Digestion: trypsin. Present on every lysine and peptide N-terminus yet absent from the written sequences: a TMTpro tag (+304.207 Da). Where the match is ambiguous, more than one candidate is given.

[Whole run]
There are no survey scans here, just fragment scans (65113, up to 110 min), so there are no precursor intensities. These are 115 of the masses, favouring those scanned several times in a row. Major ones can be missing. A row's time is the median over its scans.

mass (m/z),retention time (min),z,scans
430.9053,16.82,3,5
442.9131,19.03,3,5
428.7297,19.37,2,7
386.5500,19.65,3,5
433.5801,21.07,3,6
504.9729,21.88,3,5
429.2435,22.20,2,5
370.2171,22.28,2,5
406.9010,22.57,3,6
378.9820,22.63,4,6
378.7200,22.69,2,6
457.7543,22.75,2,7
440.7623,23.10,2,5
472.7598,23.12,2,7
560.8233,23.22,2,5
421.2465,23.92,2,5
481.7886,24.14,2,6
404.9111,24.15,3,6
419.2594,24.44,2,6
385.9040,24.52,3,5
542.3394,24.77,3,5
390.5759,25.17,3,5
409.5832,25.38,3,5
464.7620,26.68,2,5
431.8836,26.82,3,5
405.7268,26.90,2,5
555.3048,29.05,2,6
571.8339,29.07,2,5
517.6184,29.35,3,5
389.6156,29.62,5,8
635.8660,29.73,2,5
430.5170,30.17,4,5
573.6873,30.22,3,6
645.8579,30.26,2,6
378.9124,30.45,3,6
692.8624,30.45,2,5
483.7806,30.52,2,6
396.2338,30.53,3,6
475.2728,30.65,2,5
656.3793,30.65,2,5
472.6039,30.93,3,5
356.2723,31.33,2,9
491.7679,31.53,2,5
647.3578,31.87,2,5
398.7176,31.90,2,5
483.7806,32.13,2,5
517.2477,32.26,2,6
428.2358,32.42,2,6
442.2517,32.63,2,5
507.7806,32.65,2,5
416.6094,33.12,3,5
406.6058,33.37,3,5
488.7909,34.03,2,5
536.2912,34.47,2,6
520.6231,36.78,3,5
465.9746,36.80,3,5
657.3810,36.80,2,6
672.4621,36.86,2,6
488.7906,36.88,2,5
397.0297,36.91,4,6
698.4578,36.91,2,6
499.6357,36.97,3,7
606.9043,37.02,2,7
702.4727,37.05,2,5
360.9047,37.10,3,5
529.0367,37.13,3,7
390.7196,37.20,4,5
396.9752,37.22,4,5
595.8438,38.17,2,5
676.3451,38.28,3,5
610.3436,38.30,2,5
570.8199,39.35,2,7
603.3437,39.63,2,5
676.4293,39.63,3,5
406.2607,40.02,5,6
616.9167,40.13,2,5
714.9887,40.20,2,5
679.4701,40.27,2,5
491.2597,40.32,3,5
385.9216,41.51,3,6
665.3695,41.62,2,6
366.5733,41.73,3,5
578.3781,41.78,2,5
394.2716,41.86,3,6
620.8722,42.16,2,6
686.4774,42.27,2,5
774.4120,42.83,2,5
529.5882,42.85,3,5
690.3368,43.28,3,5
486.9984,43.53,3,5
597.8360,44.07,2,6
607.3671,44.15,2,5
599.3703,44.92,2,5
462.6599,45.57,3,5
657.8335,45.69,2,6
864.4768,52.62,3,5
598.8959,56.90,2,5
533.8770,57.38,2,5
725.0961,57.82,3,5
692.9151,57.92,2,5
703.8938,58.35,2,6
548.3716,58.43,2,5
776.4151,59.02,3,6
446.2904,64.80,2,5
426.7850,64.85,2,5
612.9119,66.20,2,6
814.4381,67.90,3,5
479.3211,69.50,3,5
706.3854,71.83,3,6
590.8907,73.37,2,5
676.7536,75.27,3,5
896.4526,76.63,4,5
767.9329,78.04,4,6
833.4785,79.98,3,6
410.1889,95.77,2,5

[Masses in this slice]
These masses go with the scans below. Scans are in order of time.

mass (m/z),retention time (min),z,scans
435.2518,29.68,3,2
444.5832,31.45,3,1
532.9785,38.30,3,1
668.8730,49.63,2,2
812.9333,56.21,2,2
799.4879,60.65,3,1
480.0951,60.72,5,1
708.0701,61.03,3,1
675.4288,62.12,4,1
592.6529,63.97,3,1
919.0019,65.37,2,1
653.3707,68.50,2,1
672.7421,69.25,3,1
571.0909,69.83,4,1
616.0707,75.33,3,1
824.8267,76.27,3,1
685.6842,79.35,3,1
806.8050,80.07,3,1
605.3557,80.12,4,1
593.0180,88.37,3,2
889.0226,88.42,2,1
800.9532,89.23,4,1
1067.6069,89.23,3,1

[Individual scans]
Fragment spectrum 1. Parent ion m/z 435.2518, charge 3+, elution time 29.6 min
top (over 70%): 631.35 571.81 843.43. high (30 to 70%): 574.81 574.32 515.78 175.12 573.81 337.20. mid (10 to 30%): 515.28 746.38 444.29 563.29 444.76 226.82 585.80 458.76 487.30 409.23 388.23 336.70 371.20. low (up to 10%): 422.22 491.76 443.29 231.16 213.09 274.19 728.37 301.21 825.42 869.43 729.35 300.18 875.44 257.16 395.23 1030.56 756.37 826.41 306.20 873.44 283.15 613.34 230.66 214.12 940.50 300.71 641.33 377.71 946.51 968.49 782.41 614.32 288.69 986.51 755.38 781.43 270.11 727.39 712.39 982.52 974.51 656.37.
Ion assignments: 175.12 is y1 +R | 274.19 is y2 +V | 388.23 is y3 +N | 487.30 is y4 +V | 631.35 is y6 +GS | 746.38 is y7 +D | 843.43 is y8 +P | 422.22 is y8 2+ | 231.16 is b1 2+ +R | 337.20 is b3 2+ +PD | 409.23 is b5 2+ +GS | 458.76 is b6 2+ +V | 1030.56 is b7 +N | 515.78 is b7 2+ | 257.16 is y2-NH3 | 371.20 is y3-NH3 | 613.34 is y6-H2O | 614.32 is y6-NH3 | 728.37 is y7-H2O | 729.35 is y7-NH3 | 825.42 is y8-H2O | 826.41 is y8-NH3 | 656.37 is b3-NH3 | 213.09 is internal-PD | 214.12 is internal-VN | 270.11 is internal-PDG
Peptide candidates:
1) RPDGSVNVR | 99%

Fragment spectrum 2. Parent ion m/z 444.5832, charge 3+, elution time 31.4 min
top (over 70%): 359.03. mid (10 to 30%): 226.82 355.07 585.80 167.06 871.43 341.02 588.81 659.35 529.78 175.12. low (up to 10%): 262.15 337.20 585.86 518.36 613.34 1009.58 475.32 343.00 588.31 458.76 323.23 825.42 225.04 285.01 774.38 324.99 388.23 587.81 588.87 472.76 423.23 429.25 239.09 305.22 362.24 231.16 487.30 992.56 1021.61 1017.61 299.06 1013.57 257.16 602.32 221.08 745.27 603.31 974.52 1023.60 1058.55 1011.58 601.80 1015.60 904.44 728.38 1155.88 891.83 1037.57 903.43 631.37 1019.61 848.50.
Compared with scan 1, this peptide measures about 27.99 Da heavier. Recurring here: scan 1's b1 2+, b3 2+, y1, y3 and y4. Shifted by that mass, divided by the ion's charge: scan 1's b5 2+ to 423.23, b6 2+ to 472.76, b7 to 1058.55, b7 2+ to 529.78, y6 to 659.35.
Ion assignments: 175.12 is y1 +R | 388.23 is y3 +NV | 487.30 is y4 +V | 602.32 is y5 +S[Formyl] | 659.35 is y6 +G | 774.38 is y7 +D | 871.43 is y8 +P | 231.16 is b1 2+ +R | 337.20 is b3 2+ +PD | 423.23 is b5 2+ +GS[Formyl] | 472.76 is b6 2+ +V | 1058.55 is b7 +N | 529.78 is b7 2+ | 257.16 is y2-NH3 | 305.22 is cleaved tag
Peptide candidates:
1) RPDGS[Formyl]VNVR | 90%

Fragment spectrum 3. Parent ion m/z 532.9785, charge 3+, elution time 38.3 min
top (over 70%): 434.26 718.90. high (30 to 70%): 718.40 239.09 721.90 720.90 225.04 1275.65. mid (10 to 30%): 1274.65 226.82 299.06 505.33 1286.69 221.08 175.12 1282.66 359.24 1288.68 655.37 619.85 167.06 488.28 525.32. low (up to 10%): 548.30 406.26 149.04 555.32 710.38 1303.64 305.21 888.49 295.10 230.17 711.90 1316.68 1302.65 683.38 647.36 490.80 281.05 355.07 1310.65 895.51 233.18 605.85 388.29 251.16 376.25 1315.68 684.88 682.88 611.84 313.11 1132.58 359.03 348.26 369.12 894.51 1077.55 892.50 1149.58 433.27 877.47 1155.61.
Ion assignments: 175.12 is y1 +R | 359.24 is y3 +AI | 488.28 is y4 +E | 525.32 is y6 2+ +KE | 376.25 is b1 +A | 433.27 is b2 +G | 548.30 is b3 +D | 490.80 is b4 2+ +K | 555.32 is b5 2+ +E | 619.85 is b6 2+ +E | 655.37 is b7 2+ +A | 348.26 is a1 | 305.21 is cleaved tag
Peptide candidates:
1) AGDKEEAIR | 90%

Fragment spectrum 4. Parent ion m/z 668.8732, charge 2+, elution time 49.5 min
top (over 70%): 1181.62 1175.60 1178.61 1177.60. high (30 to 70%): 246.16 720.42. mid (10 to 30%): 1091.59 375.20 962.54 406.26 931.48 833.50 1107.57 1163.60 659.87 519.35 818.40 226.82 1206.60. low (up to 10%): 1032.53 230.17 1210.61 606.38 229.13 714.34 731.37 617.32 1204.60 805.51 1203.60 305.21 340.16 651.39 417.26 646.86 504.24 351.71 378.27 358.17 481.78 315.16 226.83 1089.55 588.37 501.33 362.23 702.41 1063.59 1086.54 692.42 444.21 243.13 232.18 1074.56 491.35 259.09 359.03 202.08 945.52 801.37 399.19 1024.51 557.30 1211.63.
Ion assignments: 246.16 is y2 +AR | 375.20 is y3 +E | 504.24 is y4 +E | 617.32 is y5 +L | 731.37 is y6 +N | 818.40 is y7 +S | 931.48 is y8 +I | 406.26 is b1 +T | 519.35 is b2 +I | 606.38 is b3 +S | 720.42 is b4 +N | 833.50 is b5 +L | 962.54 is b6 +E | 1091.59 is b7 +E | 229.13 is y2-NH3 | 358.17 is y3-NH3 | 714.34 is y6-NH3 | 801.37 is y7-NH3 | 501.33 is b2-H2O | 588.37 is b3-H2O | 702.41 is b4-H2O | 945.52 is b6-NH3 | 1074.56 is b7-NH3 | 378.27 is a1 | 491.35 is a2 | 692.42 is a4 | 805.51 is a5 | 1063.59 is a7 | 659.87 is parent-H2O 2+ | 315.16 is internal-ISN | 444.21 is internal-SNLE | 305.21 is cleaved tag
Peptide candidates:
1) TISNLEEAR | 99%

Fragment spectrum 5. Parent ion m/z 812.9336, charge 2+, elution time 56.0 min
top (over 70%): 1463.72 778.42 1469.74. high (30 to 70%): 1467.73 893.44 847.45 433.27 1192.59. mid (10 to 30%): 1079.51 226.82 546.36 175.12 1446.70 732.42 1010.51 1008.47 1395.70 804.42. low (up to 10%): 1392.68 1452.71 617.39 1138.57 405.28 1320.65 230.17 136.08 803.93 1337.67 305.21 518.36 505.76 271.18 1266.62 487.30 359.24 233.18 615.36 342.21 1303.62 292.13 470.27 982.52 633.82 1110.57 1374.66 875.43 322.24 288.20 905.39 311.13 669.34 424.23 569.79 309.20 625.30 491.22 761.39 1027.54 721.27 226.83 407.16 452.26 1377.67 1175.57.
Ion assignments: 175.12 is y1 +R | 288.20 is y2 +L | 359.24 is y3 +A | 487.30 is y4 +Q | 615.36 is y5 +Q | 778.42 is y6 +Y | 893.44 is y7 +D | 1008.47 is y8 +D | 1079.51 is y9 +A | 1192.59 is y10 +I | 433.27 is b1 +Q | 546.36 is b2 +I | 617.39 is b3 +A | 732.42 is b4 +D | 847.45 is b5 +D | 1010.51 is b6 +Y | 1138.57 is b7 +Q | 1266.62 is b8 +Q | 1337.67 is b9 +A | 271.18 is y2-NH3 | 342.21 is y3-NH3 | 470.27 is y4-NH3 | 761.39 is y6-NH3 | 875.43 is y7-H2O | 1175.57 is y10-NH3 | 1320.65 is b9-NH3 | 405.28 is a1 | 518.36 is a2 | 982.52 is a6 | 1110.57 is a7 | 803.93 is parent-H2O 2+ | 804.42 is parent-NH3 2+ | 292.13 is internal-YQ | 407.16 is internal-DYQ | 491.22 is internal-YQQA | 136.08 is imm(Y) | 305.21 is cleaved tag
Peptide candidates:
1) QIADDYQQALR | 99%

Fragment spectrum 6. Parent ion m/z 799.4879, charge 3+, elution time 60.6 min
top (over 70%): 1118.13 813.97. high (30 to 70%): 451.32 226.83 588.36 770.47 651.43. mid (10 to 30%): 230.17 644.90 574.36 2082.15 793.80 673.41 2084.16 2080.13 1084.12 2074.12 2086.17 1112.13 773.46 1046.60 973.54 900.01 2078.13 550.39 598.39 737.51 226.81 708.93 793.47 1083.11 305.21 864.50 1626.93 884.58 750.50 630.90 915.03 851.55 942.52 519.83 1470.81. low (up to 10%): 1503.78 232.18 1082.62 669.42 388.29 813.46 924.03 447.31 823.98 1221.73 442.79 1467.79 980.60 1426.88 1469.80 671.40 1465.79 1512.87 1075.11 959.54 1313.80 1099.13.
Ion assignments: 451.32 is y1 +K | 550.39 is y2 +V | 651.43 is y3 +T | 750.50 is y4 +V | 851.55 is y5 +T | 980.60 is y6 +E | 1221.73 is y9 +LGA | 1512.87 is y12 +PGH | 737.51 is b1 +K | 884.58 is b2 +F | 442.79 is b2 2+ | 519.83 is b4 2+ +PG | 588.36 is b5 2+ +H | 644.90 is b6 2+ +L | 673.41 is b7 2+ +G | 708.93 is b8 2+ +A | 773.46 is b9 2+ +E | 823.98 is b10 2+ +T | 924.03 is b12 2+ +VT | 915.03 is b12-H2O 2+ | 305.21 is cleaved tag
Peptide candidates:
1) KFPGHLGAETVTVK | 99%

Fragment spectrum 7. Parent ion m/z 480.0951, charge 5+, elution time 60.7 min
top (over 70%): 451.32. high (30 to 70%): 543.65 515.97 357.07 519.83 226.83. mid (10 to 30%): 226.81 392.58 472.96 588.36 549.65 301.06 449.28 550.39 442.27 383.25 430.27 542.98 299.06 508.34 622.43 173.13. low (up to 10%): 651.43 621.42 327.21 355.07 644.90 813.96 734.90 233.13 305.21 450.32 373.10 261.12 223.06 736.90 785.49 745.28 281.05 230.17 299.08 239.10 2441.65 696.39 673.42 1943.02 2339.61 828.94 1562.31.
Same neutral mass as scan 6, in a different charge state and at about the same time. The peaks in common include scan 6's b4 2+, b5 2+, b6 2+, y1, y2 and y3.
Ion assignments: 451.32 is y1 +K | 550.39 is y2 +V | 651.43 is y3 +T | 519.83 is b4 2+ | 588.36 is b5 2+ +H | 392.58 is b5 3+ | 644.90 is b6 2+ +L | 430.27 is b6 3+ | 449.28 is b7 3+ +G | 472.96 is b8 3+ +A | 515.97 is b9 3+ +E | 549.65 is b10 3+ +T | 305.21 is cleaved tag
Peptide candidates:
1) KFPGHLGAETVTVK | 99%

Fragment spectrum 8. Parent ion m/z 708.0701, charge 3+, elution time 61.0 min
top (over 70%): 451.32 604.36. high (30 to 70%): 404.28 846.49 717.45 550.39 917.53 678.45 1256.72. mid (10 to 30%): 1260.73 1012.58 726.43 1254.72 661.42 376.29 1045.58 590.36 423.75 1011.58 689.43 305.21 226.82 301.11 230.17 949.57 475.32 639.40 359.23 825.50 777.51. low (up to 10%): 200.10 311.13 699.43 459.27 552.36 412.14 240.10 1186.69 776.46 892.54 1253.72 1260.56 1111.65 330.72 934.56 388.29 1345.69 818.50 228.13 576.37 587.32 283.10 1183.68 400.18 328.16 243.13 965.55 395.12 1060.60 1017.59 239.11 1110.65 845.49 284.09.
Ion assignments: 451.32 is y1 +K | 550.39 is y2 +V | 678.45 is y3 +Q | 777.51 is y4 +V | 892.54 is y5 +D | 949.57 is y6 +G | 404.28 is b1 +V | 475.32 is b2 +A | 604.36 is b3 +E | 717.45 is b4 +I | 846.49 is b5 +E | 917.53 is b6 +A | 1045.58 is b7 +Q | 1345.69 is b10 +QGD | 661.42 is y3-NH3 | 1060.60 is y7-NH3 | 699.43 is b4-H2O | 376.29 is a1 | 576.37 is a3 | 818.50 is a5 | 1017.59 is a7 | 200.10 is internal-AQ | 228.13 is internal-VQ | 243.13 is internal-EI | 301.11 is internal-QGD | 328.16 is internal-AQQ | 400.18 is internal-QGDV | 305.21 is cleaved tag
Peptide candidates:
1) VAEIEAQQGDVQVK | 99%
Apparently also in the isolation window: VWVSSTK [z=2] - 552.36 is y2 | 590.36 is b2 | 639.40 is y3 | 689.43 is b3 | 726.43 is y4 | 776.46 is b4 | 825.50 is y5 | 1011.58 is y6

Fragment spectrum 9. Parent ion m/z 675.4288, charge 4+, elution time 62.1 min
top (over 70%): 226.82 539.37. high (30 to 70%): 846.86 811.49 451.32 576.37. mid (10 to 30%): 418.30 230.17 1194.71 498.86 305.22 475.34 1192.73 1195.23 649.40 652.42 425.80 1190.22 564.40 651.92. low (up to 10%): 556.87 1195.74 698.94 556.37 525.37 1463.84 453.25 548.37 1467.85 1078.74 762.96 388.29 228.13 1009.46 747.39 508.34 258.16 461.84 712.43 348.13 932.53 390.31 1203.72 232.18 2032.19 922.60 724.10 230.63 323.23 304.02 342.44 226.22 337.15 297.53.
Ion assignments: 451.32 is y1 +K | 564.40 is y2 +L | 498.86 is y3 2+ +K | 556.37 is y4 2+ +D | 649.40 is y6 2+ +AD | 698.94 is y7 2+ +V | 762.96 is y8 2+ +Q | 811.49 is y9 2+ +P | 418.30 is b1 +L | 425.80 is b2 2+ +K | 475.34 is b3 2+ +V | 539.37 is b4 2+ +Q | 651.92 is b6 2+ +PQ | 712.43 is b11 3+ | 390.31 is a1 | 305.22 is cleaved tag | 556.87 is y4 2+ isotope | 652.42 is b6 2+ isotope
Peptide candidates:
1) LKVQPQVADDKLK | 99%

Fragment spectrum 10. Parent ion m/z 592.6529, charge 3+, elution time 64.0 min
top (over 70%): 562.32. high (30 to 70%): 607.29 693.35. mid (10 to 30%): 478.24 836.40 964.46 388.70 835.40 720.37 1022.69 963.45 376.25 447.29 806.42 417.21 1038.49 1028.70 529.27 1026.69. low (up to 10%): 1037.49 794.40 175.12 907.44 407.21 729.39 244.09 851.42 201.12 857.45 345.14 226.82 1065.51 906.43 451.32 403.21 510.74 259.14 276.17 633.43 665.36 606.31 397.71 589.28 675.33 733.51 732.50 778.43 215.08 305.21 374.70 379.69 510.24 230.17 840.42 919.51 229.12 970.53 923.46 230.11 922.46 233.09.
Ion assignments: 175.12 is y1 +R | 529.27 is y4 +PQE | 729.39 is y6 +SL | 857.45 is y7 +Q | 970.53 is y8 +I | 376.25 is b1 +A | 606.31 is b3 +DD | 806.42 is b5 +SL | 919.51 is b6 +I | 840.42 is y7-NH3 | 675.33 is b4-H2O | 778.43 is a5 | 305.21 is cleaved tag
Peptide candidates:
1) ADDSLIQSLPQER | 90%
Apparently also in the isolation window: AADM[Oxidation]TGADIEAMTR [z=3] - 276.17 is y2 | 407.21 is y3 | 447.29 is b2 | 478.24 is y4 | 562.32 is b3 | 607.29 is y5 | 720.37 is y6 | 835.40 is y7 | 906.43 is y8 | 963.45 is y9

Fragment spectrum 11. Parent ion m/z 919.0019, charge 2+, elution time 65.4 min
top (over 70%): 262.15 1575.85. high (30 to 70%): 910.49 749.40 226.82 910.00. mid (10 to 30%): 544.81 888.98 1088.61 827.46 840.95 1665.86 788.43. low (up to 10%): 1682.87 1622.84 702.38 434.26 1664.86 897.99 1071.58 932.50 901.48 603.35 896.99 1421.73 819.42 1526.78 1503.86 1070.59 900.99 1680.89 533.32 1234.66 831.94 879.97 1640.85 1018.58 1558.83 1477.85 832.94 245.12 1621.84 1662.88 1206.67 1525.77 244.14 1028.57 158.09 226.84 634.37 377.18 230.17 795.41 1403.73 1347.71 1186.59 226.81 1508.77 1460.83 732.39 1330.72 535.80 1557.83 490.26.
Ion assignments: 262.15 is y2 +SR | 377.18 is y3 +D | 490.26 is y4 +L | 603.35 is y5 +L | 732.39 is y6 +E | 819.42 is y7 +S | 1088.61 is y9 +LR | 544.81 is y9 2+ | 702.38 is y12 2+ +VTD | 434.26 is b1 +Q[Deamidated] | 533.32 is b2 +V | 634.37 is b3 +T | 749.40 is b4 +D | 1018.58 is b6 +LR | 1234.66 is b8 +SE | 1460.83 is b10 +LL | 1575.85 is b11 +D | 788.43 is b11 2+ | 1662.88 is b12 +S | 831.94 is b12 2+ | 158.09 is y1-NH3 | 244.14 is y2-H2O | 245.12 is y2-NH3 | 1070.59 is y9-H2O | 1071.58 is y9-NH3 | 535.80 is y9-H2O 2+ | 1186.59 is y10-NH3 | 1330.72 is b9-NH3 | 1557.83 is b11-H2O | 1558.83 is b11-NH3 | 1206.67 is a8 | 910.00 is parent-H2O 2+ | 910.49 is parent-NH3 2+
Peptide candidates:
1) Q[Deamidated]VTDLRSELLDSR | 99%

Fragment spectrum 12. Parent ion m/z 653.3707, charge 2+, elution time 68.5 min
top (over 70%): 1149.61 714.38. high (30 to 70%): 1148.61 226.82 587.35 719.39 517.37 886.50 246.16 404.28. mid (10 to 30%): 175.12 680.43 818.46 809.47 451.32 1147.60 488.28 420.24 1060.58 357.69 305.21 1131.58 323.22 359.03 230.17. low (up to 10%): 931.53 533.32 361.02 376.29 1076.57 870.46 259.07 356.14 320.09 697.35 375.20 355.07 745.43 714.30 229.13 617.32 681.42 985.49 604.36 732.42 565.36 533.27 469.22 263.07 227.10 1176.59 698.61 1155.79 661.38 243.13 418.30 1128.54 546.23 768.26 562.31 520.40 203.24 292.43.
Ion assignments: 175.12 is y1 +R | 246.16 is y2 +A | 375.20 is y3 +E | 488.28 is y4 +I | 587.35 is y5 +V | 886.50 is y8 +LAD | 420.24 is b1 +D | 533.32 is b2 +L | 604.36 is b3 +A | 719.39 is b4 +D | 818.46 is b5 +V | 931.53 is b6 +I | 1060.58 is b7 +E | 229.13 is y2-NH3 | 305.21 is cleaved tag
Peptide candidates:
1) DLADVIEAR | 99%

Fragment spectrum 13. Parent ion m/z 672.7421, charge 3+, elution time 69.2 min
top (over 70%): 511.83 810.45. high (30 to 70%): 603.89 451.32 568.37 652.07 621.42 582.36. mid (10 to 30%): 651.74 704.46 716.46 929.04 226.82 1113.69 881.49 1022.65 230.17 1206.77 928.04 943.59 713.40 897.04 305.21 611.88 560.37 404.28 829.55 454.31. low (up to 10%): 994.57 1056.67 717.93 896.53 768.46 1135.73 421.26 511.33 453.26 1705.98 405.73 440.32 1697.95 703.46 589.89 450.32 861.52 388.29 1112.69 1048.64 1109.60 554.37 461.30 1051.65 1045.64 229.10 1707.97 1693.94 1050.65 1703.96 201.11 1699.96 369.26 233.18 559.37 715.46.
Ion assignments: 451.32 is y1 +K | 582.36 is y2 +M | 713.40 is y3 +M | 810.45 is y4 +P | 405.73 is y4 2+ | 881.49 is y5 +A | 994.57 is y6 +L | 1109.60 is y7 +D | 369.26 is b1 2+ +K | 454.31 is b3 2+ +AV | 1022.65 is b4 +D | 511.83 is b4 2+ | 1135.73 is b5 +L | 568.37 is b5 2+ | 1206.77 is b6 +A | 603.89 is b6 2+ | 717.93 is b8 2+ +PM | 559.37 is b5-H2O 2+ | 201.11 is internal-PM-CO | 229.10 is internal-PM | 305.21 is cleaved tag
Peptide candidates:
1) KAVDLAPMMK | 99%
Apparently also in the isolation window: VGVVGIGGLGHM[Oxidation]GIK [z=3] - 461.30 is b2 | 560.37 is b3 | 621.42 is y3 | 716.46 is b5 | 768.46 is y4 | 829.55 is b6 | 943.59 is b8 | 1056.67 is b9 | 1113.69 is b10

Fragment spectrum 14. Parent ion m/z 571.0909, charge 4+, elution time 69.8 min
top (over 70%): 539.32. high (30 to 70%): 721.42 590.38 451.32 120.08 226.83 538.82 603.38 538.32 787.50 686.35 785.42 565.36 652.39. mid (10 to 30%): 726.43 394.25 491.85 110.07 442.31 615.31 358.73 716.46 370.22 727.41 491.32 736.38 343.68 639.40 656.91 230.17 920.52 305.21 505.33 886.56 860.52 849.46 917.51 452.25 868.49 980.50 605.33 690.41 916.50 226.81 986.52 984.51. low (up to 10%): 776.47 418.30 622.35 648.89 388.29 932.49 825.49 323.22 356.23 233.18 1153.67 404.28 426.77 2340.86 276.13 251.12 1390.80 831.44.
Ion assignments: 451.32 is y1 +K | 442.31 is y2 2+ +K | 491.85 is y3 2+ +V | 656.91 is y6 2+ +DNT | 404.28 is b1 +V | 491.32 is b2 +S | 590.38 is b3 +V | 721.42 is b4 +M | 868.49 is b5 +F | 120.08 is imm(F) | 305.21 is cleaved tag
Peptide candidates:
1) VSVMFTDNTVKK | 99%

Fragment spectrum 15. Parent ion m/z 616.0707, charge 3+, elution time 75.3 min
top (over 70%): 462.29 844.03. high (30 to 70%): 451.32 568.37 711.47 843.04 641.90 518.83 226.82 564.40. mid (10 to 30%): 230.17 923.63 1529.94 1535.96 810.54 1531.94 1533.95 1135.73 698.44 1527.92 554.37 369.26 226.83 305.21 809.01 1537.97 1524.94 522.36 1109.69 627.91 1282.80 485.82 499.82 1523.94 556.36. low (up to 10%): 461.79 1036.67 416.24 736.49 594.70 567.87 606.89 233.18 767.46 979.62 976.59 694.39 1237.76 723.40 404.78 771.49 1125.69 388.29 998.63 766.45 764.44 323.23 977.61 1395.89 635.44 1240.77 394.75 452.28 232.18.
Ion assignments: 451.32 is y1 +K | 564.40 is y2 +L | 711.47 is y3 +F | 810.54 is y4 +V | 923.63 is y5 +L | 1109.69 is y7 +AD | 369.26 is b1 2+ +K | 404.78 is b2 2+ +A | 462.29 is b3 2+ +D | 1036.67 is b4 +L | 518.83 is b4 2+ | 1135.73 is b5 +V | 568.37 is b5 2+ | 1282.80 is b6 +F | 641.90 is b6 2+ | 1395.89 is b7 +L | 698.44 is b7 2+ | 305.21 is cleaved tag
Peptide candidates:
1) KADLVFLK | 99%

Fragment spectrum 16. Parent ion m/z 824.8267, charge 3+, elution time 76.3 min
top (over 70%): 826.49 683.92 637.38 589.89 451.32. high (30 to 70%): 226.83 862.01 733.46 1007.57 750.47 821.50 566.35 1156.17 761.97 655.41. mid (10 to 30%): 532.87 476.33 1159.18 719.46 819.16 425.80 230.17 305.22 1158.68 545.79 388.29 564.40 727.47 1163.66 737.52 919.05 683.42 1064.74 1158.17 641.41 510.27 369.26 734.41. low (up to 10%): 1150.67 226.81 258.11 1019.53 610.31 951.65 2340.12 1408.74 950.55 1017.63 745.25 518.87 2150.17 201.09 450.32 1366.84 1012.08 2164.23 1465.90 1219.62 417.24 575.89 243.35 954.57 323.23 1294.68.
Ion assignments: 451.32 is y1 +K | 566.35 is y2 +D | 637.38 is y3 +A | 750.47 is y4 +I | 821.50 is y5 +A | 950.55 is y6 +E | 1007.57 is y7 +G | 1163.66 is y9 +GV | 1408.74 is y11 +NM | 737.52 is b1 +K | 369.26 is b1 2+ | 425.80 is b2 2+ +I | 951.65 is b3 +T | 476.33 is b3 2+ | 1064.74 is b4 +L | 532.87 is b4 2+ | 589.89 is b5 2+ +N | 655.41 is b6 2+ +M | 1366.84 is b7 +G | 683.92 is b7 2+ | 1465.90 is b8 +V | 733.46 is b8 2+ | 761.97 is b9 2+ +G | 826.49 is b10 2+ +E | 862.01 is b11 2+ +A | 819.16 is parent-NH3 3+ | 201.09 is internal-EA | 258.11 is internal-GEA | 305.22 is cleaved tag
Peptide candidates:
1) KITLNMGVGEAIADK | 99%

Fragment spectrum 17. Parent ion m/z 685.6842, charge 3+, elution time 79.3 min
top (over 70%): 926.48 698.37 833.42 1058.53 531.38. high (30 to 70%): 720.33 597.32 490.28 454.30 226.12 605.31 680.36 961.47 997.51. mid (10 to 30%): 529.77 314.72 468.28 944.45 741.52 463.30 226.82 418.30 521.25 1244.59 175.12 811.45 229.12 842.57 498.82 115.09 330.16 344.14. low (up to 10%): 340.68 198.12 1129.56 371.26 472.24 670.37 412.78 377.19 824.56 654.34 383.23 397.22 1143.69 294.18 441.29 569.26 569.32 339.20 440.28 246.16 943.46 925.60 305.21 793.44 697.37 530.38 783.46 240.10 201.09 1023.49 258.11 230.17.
Ion assignments: 175.12 is y1 +R | 246.16 is y2 +A | 377.19 is y3 +M | 490.28 is y4 +L | 605.31 is y5 +D | 720.33 is y6 +D | 833.42 is y7 +I | 961.47 is y8 +Q | 1058.53 is y9 +P | 529.77 is y9 2+ | 1129.56 is y10 +A | 1244.59 is y11 +D | 468.28 is b1 +Y | 597.32 is b2 +E | 698.37 is b3 +T | 811.45 is b4 +I | 926.48 is b5 +D | 997.51 is b6 +A | 943.46 is y8-H2O | 944.45 is y8-NH3 | 472.24 is y8-H2O 2+ | 521.25 is y9-NH3 2+ | 680.36 is b3-H2O | 793.44 is b4-H2O | 440.28 is a1 | 569.32 is a2 | 670.37 is a3 | 783.46 is a4 | 198.12 is internal-PQ-CO | 226.12 is internal-PQ | 229.12 is internal-ID | 330.16 is internal-TID | 339.20 is internal-PQI | 344.14 is internal-IDD | 569.26 is internal-PQIDD | 305.21 is cleaved tag
Peptide candidates:
1) YETIDAPQIDDLMAR | 99%

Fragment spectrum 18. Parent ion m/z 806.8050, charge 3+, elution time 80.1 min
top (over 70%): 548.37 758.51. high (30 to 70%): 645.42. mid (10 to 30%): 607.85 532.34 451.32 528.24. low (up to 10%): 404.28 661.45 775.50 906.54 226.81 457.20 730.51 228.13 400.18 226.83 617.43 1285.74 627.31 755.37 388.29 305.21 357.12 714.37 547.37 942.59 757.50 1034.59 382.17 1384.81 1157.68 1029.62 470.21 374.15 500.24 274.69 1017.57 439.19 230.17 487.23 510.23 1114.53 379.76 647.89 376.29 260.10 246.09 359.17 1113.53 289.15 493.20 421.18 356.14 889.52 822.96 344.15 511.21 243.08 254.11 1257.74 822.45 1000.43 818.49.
Ion assignments: 451.32 is y1 +K | 548.37 is y2 +P | 274.69 is y2 2+ | 661.45 is y3 +L | 775.50 is y4 +N | 906.54 is y5 +M | 1034.59 is y6 +Q | 404.28 is b1 +V | 532.34 is b2 +Q | 645.42 is b3 +L | 758.51 is b4 +I | 942.59 is b6 +PS | 1029.62 is b7 +S | 1157.68 is b8 +Q | 1285.74 is b10 +GA | 1384.81 is b11 +V | 889.52 is y5-NH3 | 1017.57 is y6-NH3 | 376.29 is a1 | 617.43 is a3 | 730.51 is a4 | 1257.74 is a10 | 228.13 is internal-VQ | 246.09 is internal-MN | 260.10 is internal-QM | 344.15 is internal-SQGA | 359.17 is internal-VQM | 374.15 is internal-QMN | 400.18 is internal-PSSQ | 457.20 is internal-PSSQG | 487.23 is internal-QMNL | 528.24 is internal-PSSQGA | 305.21 is cleaved tag
Peptide candidates:
1) VQLIPSSQGAVQMNLPK | 99%

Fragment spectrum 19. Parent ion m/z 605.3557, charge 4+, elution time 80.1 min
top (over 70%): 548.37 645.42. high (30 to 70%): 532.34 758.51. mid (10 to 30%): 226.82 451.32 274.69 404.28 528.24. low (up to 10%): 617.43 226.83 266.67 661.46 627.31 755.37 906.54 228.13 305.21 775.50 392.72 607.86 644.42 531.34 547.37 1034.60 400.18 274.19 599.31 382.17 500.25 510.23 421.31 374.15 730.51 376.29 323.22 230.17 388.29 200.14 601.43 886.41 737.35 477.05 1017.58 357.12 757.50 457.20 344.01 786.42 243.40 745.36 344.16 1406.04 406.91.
The same neutral mass as scan 18, in a different charge state and at about the same time. The peaks in common include that scan's b4, y1, y2, y2 2+, y3, y4, y5 and y6.
Ion assignments: 451.32 is y1 +K | 548.37 is y2 +P | 274.69 is y2 2+ | 661.46 is y3 +L | 775.50 is y4 +N | 906.54 is y5 +M | 1034.60 is y6 +Q | 404.28 is b1 +V | 532.34 is b2 +Q | 645.42 is b3 +L | 758.51 is b4 +I | 1017.58 is y6-NH3 | 376.29 is a1 | 617.43 is a3 | 730.51 is a4 | 200.14 is internal-VQ-CO | 228.13 is internal-VQ | 344.16 is internal-SQGA | 374.15 is internal-QMN | 400.18 is internal-PSSQ | 457.20 is internal-PSSQG | 528.24 is internal-PSSQGA | 305.21 is cleaved tag
Peptide candidates:
1) VQLIPSSQGAVQMNLPK | 99%

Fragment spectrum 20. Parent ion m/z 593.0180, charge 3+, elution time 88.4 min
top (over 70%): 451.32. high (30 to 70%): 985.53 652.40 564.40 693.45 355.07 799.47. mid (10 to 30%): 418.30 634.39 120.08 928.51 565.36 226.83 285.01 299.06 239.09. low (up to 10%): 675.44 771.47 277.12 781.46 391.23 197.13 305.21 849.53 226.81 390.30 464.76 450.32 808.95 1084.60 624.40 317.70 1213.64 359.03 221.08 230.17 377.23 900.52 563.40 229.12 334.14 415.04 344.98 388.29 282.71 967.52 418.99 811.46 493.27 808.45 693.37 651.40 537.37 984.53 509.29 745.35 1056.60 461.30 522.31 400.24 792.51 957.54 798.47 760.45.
Ion assignments: 451.32 is y1 +K | 564.40 is y2 +L | 282.71 is y2 2+ | 693.45 is y3 +E | 792.51 is y4 +V | 849.53 is y5 +G | 418.30 is b1 +L | 565.36 is b2 +F | 652.40 is b3 +S | 799.47 is b4 +F | 928.51 is b5 +E | 985.53 is b6 +G | 1084.60 is b7 +V | 1213.64 is b8 +E | 675.44 is y3-H2O | 634.39 is b3-H2O | 781.46 is b4-H2O | 967.52 is b6-H2O | 390.30 is a1 | 537.37 is a2 | 624.40 is a3 | 771.47 is a4 | 900.52 is a5 | 957.54 is a6 | 1056.60 is a7 | 229.12 is internal-VE | 277.12 is internal-FE | 334.14 is internal-FEG | 120.08 is imm(F) | 305.21 is cleaved tag
Peptide candidates:
1) LFSFEGVELK | 99%

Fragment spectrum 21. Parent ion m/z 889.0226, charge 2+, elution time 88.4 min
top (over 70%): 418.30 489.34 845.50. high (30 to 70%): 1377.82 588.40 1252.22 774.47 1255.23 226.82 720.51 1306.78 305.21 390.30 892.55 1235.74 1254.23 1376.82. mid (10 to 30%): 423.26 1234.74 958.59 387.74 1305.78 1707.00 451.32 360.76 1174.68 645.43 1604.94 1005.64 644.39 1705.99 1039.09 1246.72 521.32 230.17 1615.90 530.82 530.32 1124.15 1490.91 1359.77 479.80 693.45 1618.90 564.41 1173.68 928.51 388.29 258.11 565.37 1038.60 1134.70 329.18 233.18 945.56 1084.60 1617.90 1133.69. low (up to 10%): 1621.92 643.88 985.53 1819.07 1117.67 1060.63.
Same neutral mass as scan 20, in a different charge state and at about the same time. Shared peaks include scan 20's b1, b2, b5, b6, b7, y1, y2 and y3.
Ion assignments: 451.32 is y1 +K | 564.41 is y2 +L | 693.45 is y3 +E | 418.30 is b1 +L | 565.37 is b2 +F | 928.51 is b5 +SFE | 985.53 is b6 +G | 1084.60 is b7 +V | 390.30 is a1 | 305.21 is cleaved tag
Peptide candidates:
1) LFSFEGVELK | 99%

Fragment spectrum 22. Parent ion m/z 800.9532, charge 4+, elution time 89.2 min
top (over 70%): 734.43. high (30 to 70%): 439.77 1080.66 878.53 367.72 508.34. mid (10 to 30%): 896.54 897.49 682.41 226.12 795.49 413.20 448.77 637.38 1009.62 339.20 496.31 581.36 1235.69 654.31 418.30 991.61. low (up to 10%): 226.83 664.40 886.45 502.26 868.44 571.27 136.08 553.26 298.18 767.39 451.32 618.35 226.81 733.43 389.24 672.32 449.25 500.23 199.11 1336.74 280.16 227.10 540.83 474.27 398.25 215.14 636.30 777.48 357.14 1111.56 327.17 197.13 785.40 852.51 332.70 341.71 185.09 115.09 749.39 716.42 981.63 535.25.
Ion assignments: 451.32 is y1 +K | 508.34 is y2 +G | 637.38 is y3 +E | 734.43 is y4 +P | 367.72 is y4 2+ | 897.49 is y5 +Y | 449.25 is y5 2+ | 1235.69 is y8 +PQI | 618.35 is y8 2+ | 1336.74 is y9 +T | 418.30 is b1 +I | 581.36 is b2 +Y | 682.41 is b3 +T | 795.49 is b4 +L | 896.54 is b5 +T | 1009.62 is b6 +L | 1080.66 is b7 +A | 716.42 is y4-H2O | 664.40 is b3-H2O | 777.48 is b4-H2O | 878.53 is b5-H2O | 991.61 is b6-H2O | 981.63 is a6 | 185.09 is internal-PS | 197.13 is internal-TL-H2O | 199.11 is internal-TP | 215.14 is internal-TL | 226.12 is internal-PQ | 227.10 is internal-PE | 280.16 is internal-PSL-H2O | 298.18 is internal-PSL | 327.17 is internal-TPQ | 339.20 is internal-PQI | 413.20 is internal-PSLD | 500.23 is internal-PSLDS | 502.26 is internal-PQIY | 571.27 is internal-PSLDSA | 136.08 is imm(Y)
Peptide candidates:
1) IYTLTLAPSLDSATITPQIYPEGK | 80%
2) IYTLTLAPSLDSATITPQLYPEGK | 20%
These differ only by I and L, which have the same mass.

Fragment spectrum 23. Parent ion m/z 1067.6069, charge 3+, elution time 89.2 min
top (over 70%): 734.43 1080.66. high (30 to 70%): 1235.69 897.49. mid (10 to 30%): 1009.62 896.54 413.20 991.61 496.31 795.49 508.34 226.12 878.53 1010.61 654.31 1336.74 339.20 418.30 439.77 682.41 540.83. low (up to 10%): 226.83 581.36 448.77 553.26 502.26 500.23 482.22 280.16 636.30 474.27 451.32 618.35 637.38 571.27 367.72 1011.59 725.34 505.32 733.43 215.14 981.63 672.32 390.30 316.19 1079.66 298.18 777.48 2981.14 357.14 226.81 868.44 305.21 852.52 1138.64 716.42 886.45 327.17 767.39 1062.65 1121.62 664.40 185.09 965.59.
Ion assignments: 451.32 is y1 +K | 508.34 is y2 +G | 637.38 is y3 +E | 734.43 is y4 +P | 367.72 is y4 2+ | 897.49 is y5 +Y | 1138.64 is y7 +QI | 1235.69 is y8 +P | 618.35 is y8 2+ | 1336.74 is y9 +T | 418.30 is b1 +I | 581.36 is b2 +Y | 682.41 is b3 +T | 795.49 is b4 +L | 896.54 is b5 +T | 1009.62 is b6 +L | 1080.66 is b7 +A | 716.42 is y4-H2O | 1121.62 is y7-NH3 | 664.40 is b3-H2O | 777.48 is b4-H2O | 878.53 is b5-H2O | 991.61 is b6-H2O | 1062.65 is b7-H2O | 390.30 is a1 | 981.63 is a6 | 185.09 is internal-PS | 215.14 is internal-TL | 226.12 is internal-PQ | 280.16 is internal-PSL-H2O | 298.18 is internal-PSL | 316.19 is internal-TLT | 327.17 is internal-TPQ | 339.20 is internal-PQI | 413.20 is internal-PSLD | 500.23 is internal-PSLDS | 502.26 is internal-PQIY | 571.27 is internal-PSLDSA | 305.21 is cleaved tag
Peptide candidates:
1) IYTLTLAPSLDSATITPQIYPEGK | 80%
2) IYTLTLAPSLDSATITPQLYPEGK | 20%
These differ only by I and L, which have the same mass.

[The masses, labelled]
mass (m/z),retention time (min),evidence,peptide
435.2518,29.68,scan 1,RPDGSVNVR
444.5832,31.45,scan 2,RPDGS[Formyl]VNVR
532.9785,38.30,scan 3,AGDKEEAIR
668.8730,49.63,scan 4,TISNLEEAR
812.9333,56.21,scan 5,QIADDYQQALR
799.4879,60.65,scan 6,KFPGHLGAETVTVK
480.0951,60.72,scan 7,KFPGHLGAETVTVK
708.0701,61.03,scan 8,VAEIEAQQGDVQVK
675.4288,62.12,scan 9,LKVQPQVADDKLK
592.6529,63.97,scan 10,ADDSLIQSLPQER
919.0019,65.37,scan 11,Q[Deamidated]VTDLRSELLDSR
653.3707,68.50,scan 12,DLADVIEAR
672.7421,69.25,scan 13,KAVDLAPMMK
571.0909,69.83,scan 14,VSVMFTDNTVKK
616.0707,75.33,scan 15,KADLVFLK
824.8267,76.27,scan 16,KITLNMGVGEAIADK
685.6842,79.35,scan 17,YETIDAPQIDDLMAR
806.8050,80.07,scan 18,VQLIPSSQGAVQMNLPK
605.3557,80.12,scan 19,VQLIPSSQGAVQMNLPK
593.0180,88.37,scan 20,LFSFEGVELK
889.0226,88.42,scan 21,LFSFEGVELK
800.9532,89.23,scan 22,IYTLTLAPSLDSATITPQIYPEGK (I or L uncertain)
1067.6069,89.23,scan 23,IYTLTLAPSLDSATITPQIYPEGK (I or L uncertain)